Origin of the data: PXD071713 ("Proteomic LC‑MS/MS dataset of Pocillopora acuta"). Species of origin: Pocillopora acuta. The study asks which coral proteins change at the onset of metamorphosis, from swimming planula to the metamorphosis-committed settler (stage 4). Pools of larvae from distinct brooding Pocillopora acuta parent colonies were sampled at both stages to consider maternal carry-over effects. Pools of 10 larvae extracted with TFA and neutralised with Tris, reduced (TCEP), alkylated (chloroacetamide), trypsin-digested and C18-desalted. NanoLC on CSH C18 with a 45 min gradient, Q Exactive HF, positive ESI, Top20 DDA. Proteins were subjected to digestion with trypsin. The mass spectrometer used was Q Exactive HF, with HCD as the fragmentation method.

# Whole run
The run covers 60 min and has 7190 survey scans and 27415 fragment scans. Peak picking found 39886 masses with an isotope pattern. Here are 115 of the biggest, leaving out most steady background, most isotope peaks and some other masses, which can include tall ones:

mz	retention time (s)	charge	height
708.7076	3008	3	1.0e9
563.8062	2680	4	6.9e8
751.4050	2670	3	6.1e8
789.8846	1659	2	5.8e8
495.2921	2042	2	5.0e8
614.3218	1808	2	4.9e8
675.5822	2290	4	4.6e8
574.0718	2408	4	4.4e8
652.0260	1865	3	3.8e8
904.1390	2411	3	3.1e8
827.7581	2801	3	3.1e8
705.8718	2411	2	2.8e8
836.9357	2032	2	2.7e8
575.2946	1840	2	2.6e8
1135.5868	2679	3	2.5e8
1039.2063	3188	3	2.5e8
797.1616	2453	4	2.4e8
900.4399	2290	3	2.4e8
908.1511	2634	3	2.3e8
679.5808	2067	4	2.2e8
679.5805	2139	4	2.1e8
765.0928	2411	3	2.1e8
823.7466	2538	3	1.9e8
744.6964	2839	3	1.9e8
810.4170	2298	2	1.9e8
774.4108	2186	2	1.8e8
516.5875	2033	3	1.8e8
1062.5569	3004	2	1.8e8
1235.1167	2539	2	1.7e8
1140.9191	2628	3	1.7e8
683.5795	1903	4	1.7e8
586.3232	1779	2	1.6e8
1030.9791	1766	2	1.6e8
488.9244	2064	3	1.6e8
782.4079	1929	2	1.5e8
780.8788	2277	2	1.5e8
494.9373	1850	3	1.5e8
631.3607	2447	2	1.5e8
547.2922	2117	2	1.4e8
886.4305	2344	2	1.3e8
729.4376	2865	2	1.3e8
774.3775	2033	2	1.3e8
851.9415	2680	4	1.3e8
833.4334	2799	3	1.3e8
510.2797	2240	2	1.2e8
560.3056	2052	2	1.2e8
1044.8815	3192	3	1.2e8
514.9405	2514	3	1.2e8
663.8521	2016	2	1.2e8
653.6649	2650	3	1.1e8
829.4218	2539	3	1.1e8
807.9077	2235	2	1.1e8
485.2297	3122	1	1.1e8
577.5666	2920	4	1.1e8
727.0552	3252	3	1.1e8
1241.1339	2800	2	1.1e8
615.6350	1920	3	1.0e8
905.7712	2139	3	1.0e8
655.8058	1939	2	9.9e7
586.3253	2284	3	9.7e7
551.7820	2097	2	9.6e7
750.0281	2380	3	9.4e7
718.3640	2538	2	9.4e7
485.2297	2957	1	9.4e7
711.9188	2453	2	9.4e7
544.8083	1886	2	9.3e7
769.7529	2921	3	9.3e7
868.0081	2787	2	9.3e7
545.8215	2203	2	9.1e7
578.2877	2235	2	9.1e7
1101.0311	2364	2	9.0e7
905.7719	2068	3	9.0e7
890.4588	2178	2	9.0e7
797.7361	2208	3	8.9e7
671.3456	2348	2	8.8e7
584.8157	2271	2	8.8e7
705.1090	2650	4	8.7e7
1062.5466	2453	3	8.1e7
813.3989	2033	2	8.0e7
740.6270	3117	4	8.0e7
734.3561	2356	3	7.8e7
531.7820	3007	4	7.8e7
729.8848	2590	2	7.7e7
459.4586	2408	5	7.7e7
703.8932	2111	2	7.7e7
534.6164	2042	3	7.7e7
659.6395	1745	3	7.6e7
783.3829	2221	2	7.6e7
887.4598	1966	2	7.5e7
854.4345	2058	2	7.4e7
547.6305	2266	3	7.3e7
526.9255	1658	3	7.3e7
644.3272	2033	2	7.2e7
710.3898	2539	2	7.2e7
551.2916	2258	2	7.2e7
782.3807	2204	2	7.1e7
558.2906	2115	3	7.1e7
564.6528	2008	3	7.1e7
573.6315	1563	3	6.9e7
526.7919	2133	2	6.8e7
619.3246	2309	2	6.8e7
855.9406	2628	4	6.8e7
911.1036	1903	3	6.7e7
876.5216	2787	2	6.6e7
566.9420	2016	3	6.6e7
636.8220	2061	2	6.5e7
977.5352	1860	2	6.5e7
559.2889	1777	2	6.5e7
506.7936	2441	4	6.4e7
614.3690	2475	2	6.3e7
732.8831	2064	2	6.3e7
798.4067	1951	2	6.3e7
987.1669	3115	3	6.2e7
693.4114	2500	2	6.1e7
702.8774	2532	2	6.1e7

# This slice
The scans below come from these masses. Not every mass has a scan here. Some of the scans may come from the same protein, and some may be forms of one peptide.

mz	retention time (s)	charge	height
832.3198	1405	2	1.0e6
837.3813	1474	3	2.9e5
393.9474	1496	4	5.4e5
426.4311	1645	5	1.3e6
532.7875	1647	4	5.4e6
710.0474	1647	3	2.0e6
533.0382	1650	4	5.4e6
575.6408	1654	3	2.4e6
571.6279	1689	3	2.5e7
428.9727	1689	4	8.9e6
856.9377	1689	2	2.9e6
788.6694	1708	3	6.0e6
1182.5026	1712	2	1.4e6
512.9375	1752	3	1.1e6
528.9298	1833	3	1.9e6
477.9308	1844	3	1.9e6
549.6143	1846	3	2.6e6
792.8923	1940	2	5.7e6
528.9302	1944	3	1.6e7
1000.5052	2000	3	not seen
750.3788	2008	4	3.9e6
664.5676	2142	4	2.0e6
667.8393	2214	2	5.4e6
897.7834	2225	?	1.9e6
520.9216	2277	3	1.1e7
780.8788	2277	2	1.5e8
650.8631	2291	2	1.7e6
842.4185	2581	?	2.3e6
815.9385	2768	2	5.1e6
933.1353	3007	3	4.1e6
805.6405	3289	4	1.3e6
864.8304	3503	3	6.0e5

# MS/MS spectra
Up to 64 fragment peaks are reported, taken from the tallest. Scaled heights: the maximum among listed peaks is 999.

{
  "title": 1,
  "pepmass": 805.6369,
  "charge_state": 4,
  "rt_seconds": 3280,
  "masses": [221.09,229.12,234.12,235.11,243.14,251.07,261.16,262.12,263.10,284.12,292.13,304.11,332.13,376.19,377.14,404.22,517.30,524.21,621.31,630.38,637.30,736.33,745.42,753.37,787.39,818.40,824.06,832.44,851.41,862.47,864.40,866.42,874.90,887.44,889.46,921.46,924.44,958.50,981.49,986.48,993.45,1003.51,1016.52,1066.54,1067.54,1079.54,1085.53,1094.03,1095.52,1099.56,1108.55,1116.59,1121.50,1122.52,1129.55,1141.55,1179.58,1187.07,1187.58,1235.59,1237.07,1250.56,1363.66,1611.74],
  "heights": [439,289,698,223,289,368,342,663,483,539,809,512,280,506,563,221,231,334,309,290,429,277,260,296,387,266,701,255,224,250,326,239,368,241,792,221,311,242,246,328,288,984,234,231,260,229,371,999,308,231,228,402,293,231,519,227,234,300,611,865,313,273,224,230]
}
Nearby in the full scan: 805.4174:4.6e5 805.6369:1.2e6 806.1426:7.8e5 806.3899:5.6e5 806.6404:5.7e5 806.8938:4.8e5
Assignment: NFDFLIPDAPELVHTFLEQEQDASC[+57.0215]KR (99%)
Interpreted peaks:
m/z 621.31: y5+
m/z 736.33: y6+
m/z 864.40: y7+
m/z 993.45: y8+
m/z 1121.50: y9+
m/z 1250.56: y10+
m/z 1611.74: y13+
m/z 874.90: y14++
m/z 924.44: y15++
m/z 1094.03: y18++
m/z 1129.55: y19++
m/z 753.37: y19+++
m/z 1187.07: y20++
m/z 1235.59: y21++
m/z 824.06: y21+++
m/z 262.12: b2+
m/z 377.14: b3+
m/z 524.21: b4+
m/z 637.30: b5+
m/z 1085.53: y18-NH3++
m/z 234.12: a2+
m/z 284.12: PDA internal
m/z 376.19: DFL internal
m/z 1187.58: y20++ isotope

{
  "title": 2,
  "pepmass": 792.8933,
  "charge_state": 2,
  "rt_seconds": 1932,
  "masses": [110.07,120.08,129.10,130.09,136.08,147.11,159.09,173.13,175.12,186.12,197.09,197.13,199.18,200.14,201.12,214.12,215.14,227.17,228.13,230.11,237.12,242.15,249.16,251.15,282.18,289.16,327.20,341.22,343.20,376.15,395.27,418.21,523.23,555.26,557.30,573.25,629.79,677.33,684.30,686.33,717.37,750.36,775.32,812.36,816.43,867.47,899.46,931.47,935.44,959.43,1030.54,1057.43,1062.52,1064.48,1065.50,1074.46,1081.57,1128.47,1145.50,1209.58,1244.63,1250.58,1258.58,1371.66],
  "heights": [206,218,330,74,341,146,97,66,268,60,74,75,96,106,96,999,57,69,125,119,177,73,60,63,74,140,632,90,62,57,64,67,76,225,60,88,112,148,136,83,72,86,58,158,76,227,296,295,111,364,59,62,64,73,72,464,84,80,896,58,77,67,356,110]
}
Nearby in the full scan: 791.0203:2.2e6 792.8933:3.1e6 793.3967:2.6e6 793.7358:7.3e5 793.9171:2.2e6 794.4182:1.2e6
Assignment: VNLLADFQEHENR (99%)
Interpreted peaks:
m/z 175.12: y1+
m/z 289.16: y2+
m/z 555.26: y4+
m/z 684.30: y5+
m/z 812.36: y6+
m/z 959.43: y7+
m/z 1074.46: y8+
m/z 1145.50: y9+
m/z 573.25: y9++
m/z 1258.58: y10+
m/z 629.79: y10++
m/z 1371.66: y11+
m/z 686.33: y11++
m/z 214.12: b2+
m/z 327.20: b3+
m/z 1057.43: y8-NH3+
m/z 1128.47: y9-NH3+
m/z 677.33: y11-H2O++
m/z 197.09: b2-NH3+
m/z 186.12: a2+
m/z 199.18: LL-CO internal
m/z 200.14: NL-CO internal
m/z 227.17: LL internal
m/z 228.13: NL internal
m/z 341.22: NLL internal
m/z 110.07: Imm-H
m/z 120.08: Imm-F

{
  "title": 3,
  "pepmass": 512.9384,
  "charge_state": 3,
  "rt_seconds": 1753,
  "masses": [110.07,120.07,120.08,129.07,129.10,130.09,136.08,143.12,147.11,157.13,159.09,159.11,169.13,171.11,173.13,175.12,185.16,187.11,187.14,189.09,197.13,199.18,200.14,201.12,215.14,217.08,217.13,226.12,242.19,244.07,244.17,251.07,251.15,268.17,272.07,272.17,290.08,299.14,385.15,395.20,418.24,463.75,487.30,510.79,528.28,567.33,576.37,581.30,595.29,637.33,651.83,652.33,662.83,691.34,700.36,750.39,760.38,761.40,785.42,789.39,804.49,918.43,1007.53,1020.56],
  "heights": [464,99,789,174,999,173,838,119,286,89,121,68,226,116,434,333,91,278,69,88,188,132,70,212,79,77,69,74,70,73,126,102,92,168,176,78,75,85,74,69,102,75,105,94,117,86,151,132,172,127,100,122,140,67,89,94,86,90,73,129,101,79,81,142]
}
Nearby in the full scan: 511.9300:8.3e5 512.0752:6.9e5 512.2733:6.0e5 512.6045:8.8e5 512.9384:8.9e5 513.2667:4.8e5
Assignment: EC[+57.0215]LLSEDISTLKK at M+1 (90%)
Interpreted peaks:
m/z 147.11: y1+
m/z 576.37: y5+
m/z 804.49: y7+
m/z 1020.56: y9+
m/z 510.79: y9++
m/z 567.33: y10++
m/z 290.08: b2+
m/z 129.10: y1-H2O+
m/z 130.09: y1-NH3+
m/z 272.07: b2-H2O+
m/z 385.15: b3-H2O+

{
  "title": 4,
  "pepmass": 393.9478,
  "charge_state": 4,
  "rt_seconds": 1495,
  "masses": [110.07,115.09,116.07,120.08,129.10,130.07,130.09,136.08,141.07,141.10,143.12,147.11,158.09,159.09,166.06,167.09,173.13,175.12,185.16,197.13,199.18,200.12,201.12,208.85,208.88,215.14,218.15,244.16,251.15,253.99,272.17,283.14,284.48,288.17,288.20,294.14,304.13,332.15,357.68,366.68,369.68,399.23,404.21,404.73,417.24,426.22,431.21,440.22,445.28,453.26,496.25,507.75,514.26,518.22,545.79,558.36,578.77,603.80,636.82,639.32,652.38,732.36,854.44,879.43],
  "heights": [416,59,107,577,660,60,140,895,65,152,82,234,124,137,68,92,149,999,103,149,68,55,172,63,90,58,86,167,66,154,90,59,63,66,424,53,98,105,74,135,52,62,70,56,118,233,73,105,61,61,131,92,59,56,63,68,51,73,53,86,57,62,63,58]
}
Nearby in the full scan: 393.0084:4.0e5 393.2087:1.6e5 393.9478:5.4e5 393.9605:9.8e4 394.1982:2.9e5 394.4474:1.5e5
Assignment: [+42.0106]-MLASLSSFYENIR (35%)
Interpreted peaks:
m/z 175.12: y1+
m/z 288.20: y2+
m/z 732.36: b7+
m/z 879.43: b8+
m/z 158.09: y1-NH3+
m/z 514.26: y4-NH3+
m/z 120.08: Imm-F
m/z 136.08: Imm-Y

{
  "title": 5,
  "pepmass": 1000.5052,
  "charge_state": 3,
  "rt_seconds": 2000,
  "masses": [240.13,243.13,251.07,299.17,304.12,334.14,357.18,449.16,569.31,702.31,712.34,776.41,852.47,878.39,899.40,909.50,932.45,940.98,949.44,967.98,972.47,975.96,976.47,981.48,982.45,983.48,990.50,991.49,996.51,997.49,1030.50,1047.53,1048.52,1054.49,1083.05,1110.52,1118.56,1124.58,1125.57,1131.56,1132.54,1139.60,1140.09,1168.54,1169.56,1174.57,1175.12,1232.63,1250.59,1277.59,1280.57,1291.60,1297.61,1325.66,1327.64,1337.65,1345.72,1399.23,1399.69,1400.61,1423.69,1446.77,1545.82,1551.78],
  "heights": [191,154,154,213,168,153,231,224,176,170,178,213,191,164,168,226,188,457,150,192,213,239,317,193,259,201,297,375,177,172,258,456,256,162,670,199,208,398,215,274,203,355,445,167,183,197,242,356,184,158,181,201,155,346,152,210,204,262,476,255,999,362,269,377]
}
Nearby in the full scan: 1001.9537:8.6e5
Assignment: SIFGEDALANVSIEKPSDQSGPSVTGHVR at M+2 (99%)
Interpreted peaks:
m/z 569.31: y5+
m/z 852.47: y8+
m/z 909.50: y9+
m/z 996.51: y10+
m/z 1124.58: y11+
m/z 1423.69: y14+
m/z 712.34: y14++
m/z 1551.78: y15+
m/z 776.41: y15++
m/z 940.98: y18++
m/z 990.50: y19++
m/z 1047.53: y20++
m/z 1083.05: y21++
m/z 1139.60: y22++
m/z 1175.12: y23++
m/z 1232.63: y24++
m/z 1325.66: y26++
m/z 932.45: y18-NH3++
m/z 702.31: b7-H2O+
m/z 299.17: LAN internal
m/z 334.14: FGE internal
m/z 449.16: FGED internal

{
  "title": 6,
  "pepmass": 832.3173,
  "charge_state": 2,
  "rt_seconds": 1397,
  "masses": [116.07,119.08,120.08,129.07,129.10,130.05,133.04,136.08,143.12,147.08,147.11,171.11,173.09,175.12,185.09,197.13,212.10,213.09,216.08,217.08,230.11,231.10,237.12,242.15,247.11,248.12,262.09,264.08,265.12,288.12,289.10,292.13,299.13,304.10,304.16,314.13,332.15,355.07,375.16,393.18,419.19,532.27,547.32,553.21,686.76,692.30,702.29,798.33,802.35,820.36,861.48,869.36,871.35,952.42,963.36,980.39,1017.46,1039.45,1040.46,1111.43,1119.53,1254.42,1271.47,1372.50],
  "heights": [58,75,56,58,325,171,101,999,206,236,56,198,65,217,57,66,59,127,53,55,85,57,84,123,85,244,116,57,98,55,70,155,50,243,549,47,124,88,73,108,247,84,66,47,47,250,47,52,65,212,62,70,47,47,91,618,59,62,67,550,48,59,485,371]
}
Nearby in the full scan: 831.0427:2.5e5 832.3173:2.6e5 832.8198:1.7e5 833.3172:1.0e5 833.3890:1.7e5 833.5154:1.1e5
Assignment: GAYTC[+57.0215]MC[+57.0215]QC[+57.0215]IDER (99%)
Interpreted peaks:
m/z 175.12: y1+
m/z 304.16: y2+
m/z 419.19: y3+
m/z 532.27: y4+
m/z 692.30: y5+
m/z 820.36: y6+
m/z 980.39: y7+
m/z 1111.43: y8+
m/z 1271.47: y9+
m/z 1372.50: y10+
m/z 686.76: y10++
m/z 129.07: b2+
m/z 292.13: b3+
m/z 393.18: b4+
m/z 553.21: b5+
m/z 802.35: y6-H2O+
m/z 963.36: y7-NH3+
m/z 375.16: b4-H2O+
m/z 237.12: YT-CO internal
m/z 247.11: YT-H2O internal
m/z 262.09: TC[+57.0215] internal
m/z 265.12: YT internal
m/z 289.10: C[+57.0215]Q internal
m/z 133.04: Imm-C(cam)
m/z 136.08: Imm-Y

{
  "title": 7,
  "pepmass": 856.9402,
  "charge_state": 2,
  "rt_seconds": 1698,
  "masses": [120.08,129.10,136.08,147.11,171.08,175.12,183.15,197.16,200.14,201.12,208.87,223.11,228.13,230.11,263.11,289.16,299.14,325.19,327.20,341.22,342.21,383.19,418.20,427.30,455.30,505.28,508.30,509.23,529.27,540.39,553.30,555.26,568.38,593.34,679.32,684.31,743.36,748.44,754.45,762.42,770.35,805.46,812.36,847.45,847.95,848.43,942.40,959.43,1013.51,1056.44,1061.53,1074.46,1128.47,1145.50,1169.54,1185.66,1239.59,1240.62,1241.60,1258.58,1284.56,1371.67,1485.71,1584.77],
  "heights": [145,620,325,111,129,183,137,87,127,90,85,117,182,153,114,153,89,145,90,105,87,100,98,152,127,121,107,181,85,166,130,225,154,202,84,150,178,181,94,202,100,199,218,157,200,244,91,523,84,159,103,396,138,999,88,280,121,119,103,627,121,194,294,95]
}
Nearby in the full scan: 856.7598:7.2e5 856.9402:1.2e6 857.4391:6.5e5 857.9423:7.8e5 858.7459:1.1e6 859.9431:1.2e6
Relative to scan 2, the neutral mass is about 128.09 Da heavier. The peaks in common include that scan's y4+, y5+, y6+, y7+, y8+, y9+, y10+ and y11+. Shifted by that mass: scan 2's b2+ to 342.21 (b3+ here), b3+ to 455.30 (b4+ here).
Assignment: KVNLLADFQEHENR (99%)
Interpreted peaks:
m/z 175.12: y1+
m/z 289.16: y2+
m/z 418.20: y3+
m/z 555.26: y4+
m/z 684.31: y5+
m/z 812.36: y6+
m/z 959.43: y7+
m/z 1074.46: y8+
m/z 1145.50: y9+
m/z 1258.58: y10+
m/z 1371.67: y11+
m/z 1485.71: y12+
m/z 743.36: y12++
m/z 1584.77: y13+
m/z 342.21: b3+
m/z 455.30: b4+
m/z 568.38: b5+
m/z 754.45: b7+
m/z 942.40: y7-NH3+
m/z 1056.44: y8-H2O+
m/z 1128.47: y9-NH3+
m/z 325.19: b3-NH3+
m/z 427.30: a4+
m/z 540.39: a5+
m/z 848.43: p-NH3++
m/z 200.14: NL-CO internal
m/z 228.13: NL internal
m/z 327.20: VNL internal
m/z 341.22: NLL internal
m/z 120.08: Imm-F

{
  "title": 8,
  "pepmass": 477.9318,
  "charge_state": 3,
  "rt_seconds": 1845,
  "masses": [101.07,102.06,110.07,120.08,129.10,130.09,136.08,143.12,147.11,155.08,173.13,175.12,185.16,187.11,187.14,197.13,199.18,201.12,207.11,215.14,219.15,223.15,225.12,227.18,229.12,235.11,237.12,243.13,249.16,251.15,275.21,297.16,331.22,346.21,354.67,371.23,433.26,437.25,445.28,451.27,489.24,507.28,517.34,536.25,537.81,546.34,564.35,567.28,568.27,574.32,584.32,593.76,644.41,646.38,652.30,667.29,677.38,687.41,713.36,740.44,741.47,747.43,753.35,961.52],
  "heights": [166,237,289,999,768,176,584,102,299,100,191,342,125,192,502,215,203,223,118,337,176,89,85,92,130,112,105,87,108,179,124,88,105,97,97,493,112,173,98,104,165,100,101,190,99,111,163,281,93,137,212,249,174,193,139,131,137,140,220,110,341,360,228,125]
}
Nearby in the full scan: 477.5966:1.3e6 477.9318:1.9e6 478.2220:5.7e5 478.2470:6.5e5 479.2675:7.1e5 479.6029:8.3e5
Assignment: QDILDVTEEIKK at M+1 (98%)
Interpreted peaks:
m/z 147.11: y1+
m/z 275.21: y2+
m/z 517.34: y4+
m/z 646.38: y5+
m/z 747.43: y6+
m/z 961.52: y8+
m/z 537.81: y9++
m/z 129.10: y1-H2O+
m/z 130.09: y1-NH3+
m/z 567.28: b5-H2O+
m/z 101.07: a1+
m/z 102.06: Imm-E

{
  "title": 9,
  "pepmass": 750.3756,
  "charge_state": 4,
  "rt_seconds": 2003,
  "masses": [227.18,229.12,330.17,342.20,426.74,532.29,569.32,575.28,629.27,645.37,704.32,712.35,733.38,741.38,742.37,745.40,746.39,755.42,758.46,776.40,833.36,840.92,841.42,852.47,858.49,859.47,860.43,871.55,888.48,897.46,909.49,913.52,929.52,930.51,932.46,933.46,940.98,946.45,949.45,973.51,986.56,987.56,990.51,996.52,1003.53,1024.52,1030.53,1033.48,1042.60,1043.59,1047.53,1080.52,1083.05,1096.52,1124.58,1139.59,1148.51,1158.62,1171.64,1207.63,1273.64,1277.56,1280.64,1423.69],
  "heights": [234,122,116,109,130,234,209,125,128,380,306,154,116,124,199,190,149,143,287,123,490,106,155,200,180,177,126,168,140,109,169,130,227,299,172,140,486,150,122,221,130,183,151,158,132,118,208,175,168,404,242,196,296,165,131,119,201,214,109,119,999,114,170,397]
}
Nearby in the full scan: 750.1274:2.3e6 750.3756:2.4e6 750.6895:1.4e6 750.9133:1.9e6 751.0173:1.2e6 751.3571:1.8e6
Assignment: SIFGEDALANVSIEKPSDQSGPSVTGHVR at M+1 (99%)
Interpreted peaks:
m/z 569.32: y5+
m/z 755.42: y7+
m/z 852.47: y8+
m/z 426.74: y8++
m/z 909.49: y9+
m/z 996.52: y10+
m/z 1124.58: y11+
m/z 1423.69: y14+
m/z 712.35: y14++
m/z 776.40: y15++
m/z 840.92: y16++
m/z 897.46: y17++
m/z 940.98: y18++
m/z 990.51: y19++
m/z 1047.53: y20++
m/z 1083.05: y21++
m/z 1139.59: y22++
m/z 932.46: y18-NH3++
m/z 330.17: SIE internal
m/z 841.42: y16++ isotope

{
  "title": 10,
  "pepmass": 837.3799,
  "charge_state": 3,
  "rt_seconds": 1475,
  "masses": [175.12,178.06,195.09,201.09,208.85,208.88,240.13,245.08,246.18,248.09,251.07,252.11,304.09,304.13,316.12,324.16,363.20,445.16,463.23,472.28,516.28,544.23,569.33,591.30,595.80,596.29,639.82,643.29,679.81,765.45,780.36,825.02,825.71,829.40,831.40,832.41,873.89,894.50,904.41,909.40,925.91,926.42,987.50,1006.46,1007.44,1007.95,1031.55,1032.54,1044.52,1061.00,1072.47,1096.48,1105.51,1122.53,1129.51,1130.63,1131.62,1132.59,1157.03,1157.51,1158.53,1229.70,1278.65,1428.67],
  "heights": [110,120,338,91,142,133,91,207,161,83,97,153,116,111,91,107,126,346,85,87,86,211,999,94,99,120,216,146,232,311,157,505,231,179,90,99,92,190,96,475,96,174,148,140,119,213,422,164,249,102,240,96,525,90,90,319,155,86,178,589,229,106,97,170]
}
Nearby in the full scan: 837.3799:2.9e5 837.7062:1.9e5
Assignment: GHGLEYTYLDVHDEERDDSTR at M+3 (90%)
Interpreted peaks:
m/z 175.12: y1+
m/z 363.20: y3+
m/z 1007.44: y8+
m/z 925.91: y15++
m/z 1157.03: y19++
m/z 195.09: b2+
m/z 252.11: b3+
m/z 926.42: y15++ isotope

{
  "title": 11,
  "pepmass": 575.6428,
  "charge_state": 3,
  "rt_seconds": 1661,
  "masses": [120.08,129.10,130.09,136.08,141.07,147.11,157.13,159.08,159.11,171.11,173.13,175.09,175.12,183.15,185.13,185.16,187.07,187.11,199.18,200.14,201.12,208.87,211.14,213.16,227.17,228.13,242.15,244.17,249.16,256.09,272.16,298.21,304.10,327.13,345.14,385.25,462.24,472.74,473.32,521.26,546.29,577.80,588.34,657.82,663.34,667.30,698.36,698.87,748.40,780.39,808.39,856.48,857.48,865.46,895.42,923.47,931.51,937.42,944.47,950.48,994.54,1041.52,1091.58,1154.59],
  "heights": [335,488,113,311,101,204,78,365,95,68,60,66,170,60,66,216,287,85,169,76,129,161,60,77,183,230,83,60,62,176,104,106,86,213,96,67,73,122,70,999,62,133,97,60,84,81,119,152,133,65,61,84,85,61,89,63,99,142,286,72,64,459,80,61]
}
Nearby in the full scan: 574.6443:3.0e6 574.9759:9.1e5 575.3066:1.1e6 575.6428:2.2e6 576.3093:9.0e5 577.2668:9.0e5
Assignment: DASAILLPPGEEEQKK (90%)
Interpreted peaks:
m/z 147.11: y1+
m/z 944.47: y8+
m/z 472.74: y8++
m/z 1041.52: y9+
m/z 521.26: y9++
m/z 1154.59: y10+
m/z 577.80: y10++
m/z 187.07: b2+
m/z 345.14: b4+
m/z 129.10: y1-H2O+
m/z 130.09: y1-NH3+
m/z 256.09: b3-H2O+
m/z 327.13: b4-H2O+
m/z 159.08: a2+
m/z 272.16: SAI internal
m/z 298.21: AIL internal

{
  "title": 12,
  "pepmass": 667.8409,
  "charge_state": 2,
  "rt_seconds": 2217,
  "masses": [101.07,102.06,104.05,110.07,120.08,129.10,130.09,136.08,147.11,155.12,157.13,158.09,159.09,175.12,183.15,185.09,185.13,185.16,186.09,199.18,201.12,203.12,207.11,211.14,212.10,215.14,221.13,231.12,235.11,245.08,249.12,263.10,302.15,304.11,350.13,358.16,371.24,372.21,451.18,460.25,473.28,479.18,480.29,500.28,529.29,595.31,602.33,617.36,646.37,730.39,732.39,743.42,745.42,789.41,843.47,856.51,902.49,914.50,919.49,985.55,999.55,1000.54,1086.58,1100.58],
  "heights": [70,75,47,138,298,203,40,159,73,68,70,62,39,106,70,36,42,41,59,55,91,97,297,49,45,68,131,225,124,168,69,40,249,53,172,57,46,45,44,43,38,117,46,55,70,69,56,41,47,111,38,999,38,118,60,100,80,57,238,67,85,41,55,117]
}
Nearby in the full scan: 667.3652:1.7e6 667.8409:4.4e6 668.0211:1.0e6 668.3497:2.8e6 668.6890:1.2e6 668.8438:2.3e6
Assignment: SFDELPFQRPV (99%)
Interpreted peaks:
m/z 215.14: y2+
m/z 371.24: y3+
m/z 646.37: y5+
m/z 743.42: y6+
m/z 372.21: y6++
m/z 856.51: y7+
m/z 985.55: y8+
m/z 1100.58: y9+
m/z 235.11: b2+
m/z 350.13: b3+
m/z 479.18: b4+
m/z 207.11: a2+
m/z 451.18: a4+
m/z 358.16: DEL internal
m/z 529.29: PFQR internal
m/z 101.07: Imm-Q
m/z 102.06: Imm-E
m/z 120.08: Imm-F

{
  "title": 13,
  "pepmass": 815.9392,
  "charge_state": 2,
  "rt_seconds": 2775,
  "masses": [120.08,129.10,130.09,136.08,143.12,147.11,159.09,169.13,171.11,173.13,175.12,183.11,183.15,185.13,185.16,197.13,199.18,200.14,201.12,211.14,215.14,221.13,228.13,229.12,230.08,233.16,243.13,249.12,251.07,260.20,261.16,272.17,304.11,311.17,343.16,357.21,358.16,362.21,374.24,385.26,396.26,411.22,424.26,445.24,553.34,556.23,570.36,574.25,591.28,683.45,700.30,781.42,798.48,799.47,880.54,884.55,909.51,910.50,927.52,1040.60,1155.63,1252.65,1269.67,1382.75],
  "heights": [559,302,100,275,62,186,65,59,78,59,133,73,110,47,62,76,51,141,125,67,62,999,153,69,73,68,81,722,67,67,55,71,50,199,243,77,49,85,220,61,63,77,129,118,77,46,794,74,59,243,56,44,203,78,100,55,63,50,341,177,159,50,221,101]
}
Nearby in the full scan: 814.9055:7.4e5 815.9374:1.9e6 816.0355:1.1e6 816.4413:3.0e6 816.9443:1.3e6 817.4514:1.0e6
Assignment: TFLNDLEDLPVNIK (99%)
Interpreted peaks:
m/z 147.11: y1+
m/z 260.20: y2+
m/z 374.24: y3+
m/z 570.36: y5+
m/z 683.45: y6+
m/z 927.52: y8+
m/z 1040.60: y9+
m/z 1155.63: y10+
m/z 1269.67: y11+
m/z 1382.75: y12+
m/z 249.12: b2+
m/z 362.21: b3+
m/z 591.28: b5+
m/z 129.10: y1-H2O+
m/z 130.09: y1-NH3+
m/z 357.21: y3-NH3+
m/z 553.34: y5-NH3+
m/z 909.51: y8-H2O+
m/z 1252.65: y11-NH3+
m/z 574.25: b5-NH3+
m/z 221.13: a2+
m/z 169.13: PV-CO internal
m/z 183.15: LP-CO internal
m/z 197.13: PV internal
m/z 200.14: LN-CO internal
m/z 201.12: DL-CO internal
m/z 211.14: LP internal
m/z 215.14: LE-CO internal
m/z 228.13: LN internal
m/z 229.12: DL internal
m/z 230.08: ND internal
m/z 233.16: FL-CO internal
m/z 243.13: LE internal
m/z 261.16: FL internal
m/z 311.17: PVN internal
m/z 343.16: LND internal
m/z 358.16: DLE internal
m/z 424.26: LPVN internal
m/z 120.08: Imm-F

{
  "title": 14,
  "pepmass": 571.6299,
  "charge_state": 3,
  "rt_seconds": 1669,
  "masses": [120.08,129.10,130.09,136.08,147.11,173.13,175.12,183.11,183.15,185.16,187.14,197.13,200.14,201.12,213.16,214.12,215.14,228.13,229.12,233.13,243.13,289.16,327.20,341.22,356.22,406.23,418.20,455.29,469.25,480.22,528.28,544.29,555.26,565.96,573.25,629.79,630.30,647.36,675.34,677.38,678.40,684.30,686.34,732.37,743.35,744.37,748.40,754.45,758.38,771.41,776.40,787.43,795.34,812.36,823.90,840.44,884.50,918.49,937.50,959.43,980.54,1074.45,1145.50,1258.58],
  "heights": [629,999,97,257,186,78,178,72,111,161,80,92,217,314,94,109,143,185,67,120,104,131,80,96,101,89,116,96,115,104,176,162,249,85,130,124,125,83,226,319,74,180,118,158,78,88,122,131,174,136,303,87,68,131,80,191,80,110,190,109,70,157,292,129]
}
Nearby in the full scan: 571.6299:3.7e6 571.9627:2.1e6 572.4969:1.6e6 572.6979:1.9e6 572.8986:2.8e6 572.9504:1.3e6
The same neutral mass as scan 7, at another charge and at about the same time. Shared peaks include that scan's y4+, y5+, y6+, y7+, y8+, y9+, y10+ and y12++.
Assignment: KVNLLADFQEHENR (99%)
Interpreted peaks:
m/z 175.12: y1+
m/z 289.16: y2+
m/z 418.20: y3+
m/z 555.26: y4+
m/z 684.30: y5+
m/z 812.36: y6+
m/z 959.43: y7+
m/z 480.22: y7++
m/z 1074.45: y8+
m/z 1145.50: y9+
m/z 573.25: y9++
m/z 1258.58: y10+
m/z 629.79: y10++
m/z 686.34: y11++
m/z 743.35: y12++
m/z 455.29: b4+
m/z 754.45: b7+
m/z 795.34: y6-NH3+
m/z 565.96: p-NH3+++
m/z 327.20: VNL internal
m/z 341.22: NLL internal
m/z 120.08: Imm-F
m/z 630.30: y10++ isotope
Further peaks fit a co-eluting peptide: LREEFTPYGTITSAK [z=3] - y1+ 147.11, y4+ 406.23, b4+ 528.28, b5+ 675.34, y7+ 677.38, b6+ 776.40, y8+ 840.44, y9+ 937.50

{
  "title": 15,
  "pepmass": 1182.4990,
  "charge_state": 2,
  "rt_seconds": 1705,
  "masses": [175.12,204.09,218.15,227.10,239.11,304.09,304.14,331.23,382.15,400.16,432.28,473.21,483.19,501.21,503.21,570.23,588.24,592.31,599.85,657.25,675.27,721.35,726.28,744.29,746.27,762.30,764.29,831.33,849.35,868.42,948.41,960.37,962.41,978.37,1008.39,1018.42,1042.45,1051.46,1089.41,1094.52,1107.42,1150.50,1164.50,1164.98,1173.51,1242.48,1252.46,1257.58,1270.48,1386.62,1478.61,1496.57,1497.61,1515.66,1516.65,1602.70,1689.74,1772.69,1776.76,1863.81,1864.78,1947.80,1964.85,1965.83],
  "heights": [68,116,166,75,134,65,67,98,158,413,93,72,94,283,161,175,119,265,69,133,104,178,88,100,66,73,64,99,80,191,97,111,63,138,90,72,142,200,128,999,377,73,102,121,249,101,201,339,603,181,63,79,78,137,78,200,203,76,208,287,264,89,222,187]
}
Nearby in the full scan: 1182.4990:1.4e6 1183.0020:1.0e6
Assignment: FDHTSSSSEEYPEFEC[+57.0215]TLAK (99%)
Interpreted peaks:
m/z 218.15: y2+
m/z 331.23: y3+
m/z 432.28: y4+
m/z 592.31: y5+
m/z 721.35: y6+
m/z 868.42: y7+
m/z 1094.52: y9+
m/z 1257.58: y10+
m/z 1386.62: y11+
m/z 1515.66: y12+
m/z 1602.70: y13+
m/z 1689.74: y14+
m/z 1776.76: y15+
m/z 1863.81: y16+
m/z 1964.85: y17+
m/z 1051.46: y18++
m/z 400.16: b3+
m/z 501.21: b4+
m/z 588.24: b5+
m/z 675.27: b6+
m/z 762.30: b7+
m/z 849.35: b8+
m/z 978.37: b9+
m/z 1107.42: b10+
m/z 1270.48: b11+
m/z 1496.57: b13+
m/z 1772.69: b15+
m/z 1947.80: y17-NH3+
m/z 1042.45: y18-H2O++
m/z 382.15: b3-H2O+
m/z 483.19: b4-H2O+
m/z 570.23: b5-H2O+
m/z 657.25: b6-H2O+
m/z 744.29: b7-H2O+
m/z 831.33: b8-H2O+
m/z 960.37: b9-H2O+
m/z 1089.41: b10-H2O+
m/z 1252.46: b11-H2O+
m/z 1008.39: b17-H2O++
m/z 473.21: a4+
m/z 1173.51: p-H2O++
m/z 227.10: PE internal
m/z 239.11: HT internal
m/z 503.21: PEFE internal
m/z 764.29: PEFEC[+57.0215]T internal

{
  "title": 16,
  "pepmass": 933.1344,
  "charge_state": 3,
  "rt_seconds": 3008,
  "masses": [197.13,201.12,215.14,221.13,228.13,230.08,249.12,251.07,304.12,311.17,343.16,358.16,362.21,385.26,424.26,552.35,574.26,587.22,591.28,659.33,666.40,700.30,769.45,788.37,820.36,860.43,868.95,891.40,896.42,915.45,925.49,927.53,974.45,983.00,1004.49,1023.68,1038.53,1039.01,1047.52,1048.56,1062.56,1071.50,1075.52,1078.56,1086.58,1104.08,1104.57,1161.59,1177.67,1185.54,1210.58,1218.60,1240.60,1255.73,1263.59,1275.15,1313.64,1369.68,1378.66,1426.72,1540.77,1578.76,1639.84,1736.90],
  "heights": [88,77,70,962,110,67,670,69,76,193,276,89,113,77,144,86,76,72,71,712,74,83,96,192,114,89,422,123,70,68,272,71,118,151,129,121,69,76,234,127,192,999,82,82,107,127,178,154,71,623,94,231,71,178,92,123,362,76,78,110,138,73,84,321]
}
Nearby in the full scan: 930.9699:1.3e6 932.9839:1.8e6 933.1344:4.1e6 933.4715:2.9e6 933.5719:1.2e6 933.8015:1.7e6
Against scan 13, the neutral mass is about 1166.52 Da heavier. Shared peaks include that scan's b2+, b3+ and b5+. Shifted by that mass: that scan's y1+ to 1313.64 (y10+ here), y2+ to 1426.72 (y11+ here), y3+ to 1540.77 (y12+ here), y5+ to 1736.90 (y14+ here).
Assignment: TFLNDLEDLPVNIKNPWEPNSWR (99%)
Interpreted peaks:
m/z 659.33: y5+
m/z 788.37: y6+
m/z 974.45: y7+
m/z 1071.50: y8+
m/z 1185.54: y9+
m/z 1313.64: y10+
m/z 1426.72: y11+
m/z 1540.77: y12+
m/z 1639.84: y13+
m/z 1736.90: y14+
m/z 868.95: y14++
m/z 925.49: y15++
m/z 983.00: y16++
m/z 1047.52: y17++
m/z 1161.59: y19++
m/z 1218.60: y20++
m/z 1275.15: y21++
m/z 249.12: b2+
m/z 362.21: b3+
m/z 591.28: b5+
m/z 860.43: y14-NH3++
m/z 1039.01: y17-NH3++
m/z 221.13: a2+
m/z 197.13: PV internal
m/z 228.13: LN internal
m/z 230.08: ND internal
m/z 311.17: PVN internal
m/z 343.16: LND internal
m/z 358.16: DLE internal
m/z 424.26: LPVN internal
m/z 552.35: PVNIK internal
Further peaks fit a co-eluting peptide: KVVAAAVTLGIPTPAFSTALAFYDGYR [z=3] - y7+ 891.40, y8+ 1004.49, y9+ 1075.52, y14+ 1578.76

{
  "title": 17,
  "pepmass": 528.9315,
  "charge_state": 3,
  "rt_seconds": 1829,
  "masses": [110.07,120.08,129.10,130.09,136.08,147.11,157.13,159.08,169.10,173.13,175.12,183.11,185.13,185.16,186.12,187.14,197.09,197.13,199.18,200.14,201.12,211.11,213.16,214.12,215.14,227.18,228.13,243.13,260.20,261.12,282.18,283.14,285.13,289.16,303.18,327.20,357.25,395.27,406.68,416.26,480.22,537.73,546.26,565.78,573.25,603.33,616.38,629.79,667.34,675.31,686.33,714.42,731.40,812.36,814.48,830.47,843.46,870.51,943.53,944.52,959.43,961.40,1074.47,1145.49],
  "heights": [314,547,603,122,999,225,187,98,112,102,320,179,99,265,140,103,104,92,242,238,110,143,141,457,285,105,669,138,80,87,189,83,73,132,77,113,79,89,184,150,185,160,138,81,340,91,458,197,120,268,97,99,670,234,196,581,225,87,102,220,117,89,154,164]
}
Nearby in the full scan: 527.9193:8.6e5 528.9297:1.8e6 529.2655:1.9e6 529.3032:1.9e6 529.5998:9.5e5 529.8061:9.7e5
The same neutral mass as scan 2, in a different charge state, but 2 min earlier. The peaks in common include that scan's y2+, y6+, y7+, y8+, y9+, y9++, y10++ and y11++.
Assignment: VNLLADFQEHENR (99%)
Interpreted peaks:
m/z 175.12: y1+
m/z 289.16: y2+
m/z 812.36: y6+
m/z 406.68: y6++
m/z 959.43: y7+
m/z 480.22: y7++
m/z 1074.47: y8+
m/z 537.73: y8++
m/z 1145.49: y9+
m/z 573.25: y9++
m/z 629.79: y10++
m/z 686.33: y11++
m/z 214.12: b2+
m/z 327.20: b3+
m/z 197.09: b2-NH3+
m/z 186.12: a2+
m/z 110.07: Imm-H
m/z 120.08: Imm-F

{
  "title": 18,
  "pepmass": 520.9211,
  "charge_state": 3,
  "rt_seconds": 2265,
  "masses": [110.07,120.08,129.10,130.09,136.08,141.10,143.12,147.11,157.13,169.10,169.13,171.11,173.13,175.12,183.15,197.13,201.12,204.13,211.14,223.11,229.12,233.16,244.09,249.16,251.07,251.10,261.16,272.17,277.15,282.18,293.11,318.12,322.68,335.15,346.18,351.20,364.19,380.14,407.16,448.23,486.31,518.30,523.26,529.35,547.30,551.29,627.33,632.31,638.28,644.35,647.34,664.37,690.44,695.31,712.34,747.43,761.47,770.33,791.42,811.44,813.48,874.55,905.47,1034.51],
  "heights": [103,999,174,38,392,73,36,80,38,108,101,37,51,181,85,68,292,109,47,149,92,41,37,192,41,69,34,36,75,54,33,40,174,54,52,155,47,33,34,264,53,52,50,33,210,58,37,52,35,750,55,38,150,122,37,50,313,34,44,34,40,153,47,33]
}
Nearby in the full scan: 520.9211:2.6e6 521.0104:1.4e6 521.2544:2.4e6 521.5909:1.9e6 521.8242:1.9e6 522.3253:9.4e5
Assignment: YLSYENFPVLC[+57.0215]R (99%)
Interpreted peaks:
m/z 175.12: y1+
m/z 335.15: y2+
m/z 448.23: y3+
m/z 547.30: y4+
m/z 644.35: y5+
m/z 322.68: y5++
m/z 791.42: y6+
m/z 905.47: y7+
m/z 1034.51: y8+
m/z 277.15: b2+
m/z 364.19: b3+
m/z 770.33: b6+
m/z 318.12: y2-NH3+
m/z 627.33: y5-NH3+
m/z 346.18: b3-H2O+
m/z 638.28: b5-H2O+
m/z 249.16: a2+
m/z 169.13: PV-CO internal
m/z 173.13: LS-CO internal
m/z 197.13: PV internal
m/z 201.12: LS internal
m/z 223.11: SY-CO internal
m/z 244.09: EN internal
m/z 251.10: SY internal
m/z 293.11: YE internal
m/z 380.14: SYE internal
m/z 407.16: YEN internal
m/z 120.08: Imm-F
m/z 136.08: Imm-Y

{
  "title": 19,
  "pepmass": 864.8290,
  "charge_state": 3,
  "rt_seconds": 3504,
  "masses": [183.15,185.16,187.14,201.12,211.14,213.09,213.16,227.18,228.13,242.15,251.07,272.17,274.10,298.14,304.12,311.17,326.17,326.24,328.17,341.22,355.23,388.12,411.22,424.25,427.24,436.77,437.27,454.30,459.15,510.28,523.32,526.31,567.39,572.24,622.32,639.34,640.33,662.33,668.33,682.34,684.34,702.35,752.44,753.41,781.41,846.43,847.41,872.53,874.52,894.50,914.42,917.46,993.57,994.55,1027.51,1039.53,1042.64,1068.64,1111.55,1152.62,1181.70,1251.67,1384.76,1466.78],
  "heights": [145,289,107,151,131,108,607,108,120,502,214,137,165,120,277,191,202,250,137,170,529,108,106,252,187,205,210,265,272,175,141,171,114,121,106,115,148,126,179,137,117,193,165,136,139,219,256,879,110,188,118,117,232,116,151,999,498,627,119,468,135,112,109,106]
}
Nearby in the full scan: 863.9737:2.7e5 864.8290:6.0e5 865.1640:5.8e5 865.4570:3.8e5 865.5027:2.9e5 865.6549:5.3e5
Assignment: VLLPLDENVLTDNLGLPMVVVVTK at M+1 (85%)
Interpreted peaks:
m/z 872.53: y8+
m/z 436.77: y8++
m/z 1042.64: y10+
m/z 1384.76: y13+
m/z 213.16: b2+
m/z 326.24: b3+
m/z 894.50: b8+
m/z 993.57: b9+
m/z 185.16: a2+
m/z 326.17: PLD internal
m/z 328.17: PMV internal
m/z 427.24: PMVV internal
m/z 668.33: PLDENV internal
m/z 437.27: y8++ isotope

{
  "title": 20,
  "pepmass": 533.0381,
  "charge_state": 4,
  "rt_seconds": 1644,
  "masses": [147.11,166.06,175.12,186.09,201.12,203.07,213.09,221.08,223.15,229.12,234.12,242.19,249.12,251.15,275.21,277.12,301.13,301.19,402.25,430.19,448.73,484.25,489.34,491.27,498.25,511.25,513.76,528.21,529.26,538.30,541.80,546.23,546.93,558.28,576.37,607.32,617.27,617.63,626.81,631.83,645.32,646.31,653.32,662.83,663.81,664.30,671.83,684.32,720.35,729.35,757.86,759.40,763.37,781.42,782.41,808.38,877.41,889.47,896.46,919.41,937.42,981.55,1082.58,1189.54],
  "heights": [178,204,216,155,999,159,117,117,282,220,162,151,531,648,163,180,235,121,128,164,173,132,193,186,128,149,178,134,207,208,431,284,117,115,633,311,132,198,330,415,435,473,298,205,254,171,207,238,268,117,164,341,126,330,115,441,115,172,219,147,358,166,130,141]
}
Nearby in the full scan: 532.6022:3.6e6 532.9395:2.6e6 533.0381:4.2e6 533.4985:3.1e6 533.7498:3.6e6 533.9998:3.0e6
Assignment: IHVDKEC[+57.0215]LLSEDISTLKK at M+1 (90%)
Interpreted peaks:
m/z 147.11: y1+
m/z 275.21: y2+
m/z 489.34: y4+
m/z 576.37: y5+
m/z 251.15: b2+
m/z 498.25: b8++
m/z 662.83: b11++
m/z 720.35: b12++
m/z 759.40: y13-H2O++
m/z 223.15: a2+

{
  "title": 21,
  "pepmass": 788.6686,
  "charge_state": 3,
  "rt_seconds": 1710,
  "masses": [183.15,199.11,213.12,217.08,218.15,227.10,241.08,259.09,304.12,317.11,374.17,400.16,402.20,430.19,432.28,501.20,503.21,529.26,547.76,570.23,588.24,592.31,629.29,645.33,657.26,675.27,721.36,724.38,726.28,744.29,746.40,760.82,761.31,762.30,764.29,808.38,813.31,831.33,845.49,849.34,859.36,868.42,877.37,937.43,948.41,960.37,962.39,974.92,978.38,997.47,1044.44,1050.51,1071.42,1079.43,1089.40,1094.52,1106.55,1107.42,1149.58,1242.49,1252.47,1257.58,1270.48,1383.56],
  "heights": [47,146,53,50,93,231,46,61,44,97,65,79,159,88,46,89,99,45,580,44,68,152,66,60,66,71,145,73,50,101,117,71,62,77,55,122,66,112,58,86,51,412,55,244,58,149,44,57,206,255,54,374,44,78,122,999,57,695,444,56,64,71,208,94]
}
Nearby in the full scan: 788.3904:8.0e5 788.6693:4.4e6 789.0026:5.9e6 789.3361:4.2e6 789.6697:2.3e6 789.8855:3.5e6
The same neutral mass as scan 15, at another charge and at about the same time. The peaks in common include that scan's b11+, y2+, y4+, y5+, y6+, y7+, y9+ and y10+.
Assignment: FDHTSSSSEEYPEFEC[+57.0215]TLAK (99%)
Interpreted peaks:
m/z 218.15: y2+
m/z 432.28: y4+
m/z 592.31: y5+
m/z 721.36: y6+
m/z 868.42: y7+
m/z 997.47: y8+
m/z 1094.52: y9+
m/z 547.76: y9++
m/z 1257.58: y10+
m/z 629.29: y10++
m/z 400.16: b3+
m/z 588.24: b5+
m/z 675.27: b6+
m/z 762.30: b7+
m/z 849.34: b8+
m/z 978.38: b9+
m/z 1107.42: b10+
m/z 1270.48: b11+
m/z 570.23: b5-H2O+
m/z 657.26: b6-H2O+
m/z 744.29: b7-H2O+
m/z 831.33: b8-H2O+
m/z 960.37: b9-H2O+
m/z 1089.40: b10-H2O+
m/z 1252.47: b11-H2O+
m/z 1079.43: a10+
m/z 1242.49: a11+
m/z 199.11: PE-CO internal
m/z 217.08: SE internal
m/z 227.10: PE internal
m/z 241.08: EE-H2O internal
m/z 259.09: EE internal
m/z 374.17: PEF internal
m/z 503.21: PEFE internal
m/z 764.29: PEFEC[+57.0215]T internal

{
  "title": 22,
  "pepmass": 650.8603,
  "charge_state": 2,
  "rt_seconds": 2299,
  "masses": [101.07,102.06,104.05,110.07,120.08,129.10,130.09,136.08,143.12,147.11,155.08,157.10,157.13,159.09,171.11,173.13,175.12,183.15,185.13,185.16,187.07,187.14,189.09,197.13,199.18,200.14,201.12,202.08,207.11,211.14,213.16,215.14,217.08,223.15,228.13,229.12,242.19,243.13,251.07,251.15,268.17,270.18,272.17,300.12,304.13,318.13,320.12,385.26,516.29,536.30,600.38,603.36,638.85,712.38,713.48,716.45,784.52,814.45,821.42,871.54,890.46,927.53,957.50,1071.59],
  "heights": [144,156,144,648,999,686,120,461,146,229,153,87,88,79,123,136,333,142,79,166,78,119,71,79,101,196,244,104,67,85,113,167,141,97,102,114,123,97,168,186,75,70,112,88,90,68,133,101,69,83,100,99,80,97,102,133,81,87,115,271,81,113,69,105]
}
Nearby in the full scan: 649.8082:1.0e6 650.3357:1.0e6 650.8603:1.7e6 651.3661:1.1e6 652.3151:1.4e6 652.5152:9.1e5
Assignment: VGEGEILFIAPR (90%)
Interpreted peaks:
m/z 175.12: y1+
m/z 272.17: y2+
m/z 603.36: y5+
m/z 716.45: y6+
m/z 157.10: b2+
m/z 129.10: a2+
m/z 102.06: Imm-E
m/z 120.08: Imm-F

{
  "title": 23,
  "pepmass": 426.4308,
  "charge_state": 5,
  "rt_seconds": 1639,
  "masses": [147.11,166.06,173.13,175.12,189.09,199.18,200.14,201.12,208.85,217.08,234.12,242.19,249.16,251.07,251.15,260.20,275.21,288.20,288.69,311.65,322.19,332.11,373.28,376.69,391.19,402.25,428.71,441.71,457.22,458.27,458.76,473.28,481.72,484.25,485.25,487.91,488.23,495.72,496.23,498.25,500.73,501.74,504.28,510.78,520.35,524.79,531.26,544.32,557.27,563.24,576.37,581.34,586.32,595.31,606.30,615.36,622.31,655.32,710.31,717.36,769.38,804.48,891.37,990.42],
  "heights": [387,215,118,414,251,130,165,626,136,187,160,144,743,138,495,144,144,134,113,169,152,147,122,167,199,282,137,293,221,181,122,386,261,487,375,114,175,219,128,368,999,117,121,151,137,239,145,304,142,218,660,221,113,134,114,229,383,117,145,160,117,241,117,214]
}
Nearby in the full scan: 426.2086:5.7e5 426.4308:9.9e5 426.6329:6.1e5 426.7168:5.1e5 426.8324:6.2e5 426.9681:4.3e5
Assignment: IHVDKEC[+57.0215]LLSEDISTLKK (90%)
Interpreted peaks:
m/z 147.11: y1+
m/z 275.21: y2+
m/z 576.37: y5+
m/z 288.69: y5++
m/z 804.48: y7+
m/z 510.78: y9++
m/z 251.15: b2+
m/z 441.71: b7++
m/z 498.25: b8++
m/z 332.11: SED internal
m/z 531.26: KEC[+57.0215]L internal

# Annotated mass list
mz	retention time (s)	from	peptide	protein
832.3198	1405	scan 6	GAYTC[+57.0215]MC[+57.0215]QC[+57.0215]IDER	Uncharacterized protein (A0A3M6U960)
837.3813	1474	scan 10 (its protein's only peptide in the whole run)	GHGLEYTYLDVHDEERDDSTR at M+3	Dynein light intermediate chain (A0A3M6UBK6) (rests on one peptide)
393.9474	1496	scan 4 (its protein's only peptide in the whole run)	[+42.0106]-MLASLSSFYENIR (only a guess)	Ubiquitin-like protease family profile domain-containing protein (A0A3M6U2V8), if the peptide is right (rests on one peptide)
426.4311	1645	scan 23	IHVDKEC[+57.0215]LLSEDISTLKK	MACPF domain-containing protein (A0AAU9VUM5)
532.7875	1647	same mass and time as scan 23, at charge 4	IHVDKEC[+57.0215]LLSEDISTLKK	MACPF domain-containing protein (A0AAU9VUM5)
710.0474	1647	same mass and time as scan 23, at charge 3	IHVDKEC[+57.0215]LLSEDISTLKK	MACPF domain-containing protein (A0AAU9VUM5)
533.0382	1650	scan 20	IHVDKEC[+57.0215]LLSEDISTLKK at M+1	MACPF domain-containing protein (A0AAU9VUM5)
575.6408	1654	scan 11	DASAILLPPGEEEQKK	Uncharacterized protein (A0A3M6U960)
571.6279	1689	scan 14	KVNLLADFQEHENR	MACPF domain-containing protein (A0AAU9VUM5)
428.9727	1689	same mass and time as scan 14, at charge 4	KVNLLADFQEHENR	MACPF domain-containing protein (A0AAU9VUM5)
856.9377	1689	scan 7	KVNLLADFQEHENR	MACPF domain-containing protein (A0AAU9VUM5)
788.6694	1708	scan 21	FDHTSSSSEEYPEFEC[+57.0215]TLAK	MACPF domain-containing protein (A0AAU9VUM5)
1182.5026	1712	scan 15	FDHTSSSSEEYPEFEC[+57.0215]TLAK	MACPF domain-containing protein (A0AAU9VUM5)
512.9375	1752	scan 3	EC[+57.0215]LLSEDISTLKK at M+1	MACPF domain-containing protein (A0AAU9VUM5)
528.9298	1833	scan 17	VNLLADFQEHENR	MACPF domain-containing protein (A0AAU9VUM5)
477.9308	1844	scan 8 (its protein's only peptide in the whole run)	QDILDVTEEIKK at M+1	Coatomer subunit beta (A0A3M6TM54) (rests on one peptide)
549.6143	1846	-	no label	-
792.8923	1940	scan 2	VNLLADFQEHENR	MACPF domain-containing protein (A0AAU9VUM5)
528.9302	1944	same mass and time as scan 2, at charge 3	VNLLADFQEHENR	MACPF domain-containing protein (A0AAU9VUM5)
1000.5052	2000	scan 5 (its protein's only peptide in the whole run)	SIFGEDALANVSIEKPSDQSGPSVTGHVR at M+2	Coatomer subunit beta (A0A3M6TM54) (rests on one peptide)
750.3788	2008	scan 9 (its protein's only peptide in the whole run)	SIFGEDALANVSIEKPSDQSGPSVTGHVR at M+1	Coatomer subunit beta (A0A3M6TM54) (rests on one peptide)
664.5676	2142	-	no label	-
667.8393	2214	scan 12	SFDELPFQRPV	Uncharacterized protein (A0A3M6U960)
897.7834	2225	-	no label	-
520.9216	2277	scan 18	YLSYENFPVLC[+57.0215]R	Uncharacterized protein (A0A3M6U960)
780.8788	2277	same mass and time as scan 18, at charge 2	YLSYENFPVLC[+57.0215]R	Uncharacterized protein (A0A3M6U960)
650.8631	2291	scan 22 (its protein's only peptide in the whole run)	VGEGEILFIAPR	PNPLA domain-containing protein (A0A3M6TU67) (rests on one peptide)
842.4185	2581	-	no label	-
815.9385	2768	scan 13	TFLNDLEDLPVNIK	MACPF domain-containing protein (A0AAU9VUM5)
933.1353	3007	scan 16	TFLNDLEDLPVNIKNPWEPNSWR	MACPF domain-containing protein (A0AAU9VUM5)
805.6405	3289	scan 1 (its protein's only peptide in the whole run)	NFDFLIPDAPELVHTFLEQEQDASC[+57.0215]KR	Coatomer subunit beta (A0A3M6TM54) (rests on one peptide)
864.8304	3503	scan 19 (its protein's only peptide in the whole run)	VLLPLDENVLTDNLGLPMVVVVTK at M+1	Dynein light intermediate chain (A0A3M6UBK6) (rests on one peptide)

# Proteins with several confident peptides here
- Scans 1, 5, 8 and 9: 3 peptides of Coatomer subunit beta (pdam_00020420, A0A3M6TM54, Pocillopora damicornis). These scans cover residues 165-191, 398-409 and 833-861 of its 886 residues.
- Scans 2, 3, 7, 13, 14, 15, 16, 17, 20, 21 and 23: 7 peptides of MACPF domain-containing protein (PMEA_00025443, A0AAU9VUM5, Pocillopora meandrina). These scans cover residues 37-50, 133-173 and 345-364 of its 470 residues.
- Scans 6, 11, 12 and 18: 4 peptides of Uncharacterized protein (pdam_00002945, A0A3M6U960, Pocillopora damicornis). These scans cover residues 84-111 and 144-167 of its 187 residues.
- Scans 10 and 19: 2 peptides of Dynein light intermediate chain (pdam_00018898, A0A3M6UBK6, Pocillopora damicornis). These scans cover residues 68-88 and 190-213 of its 473 residues.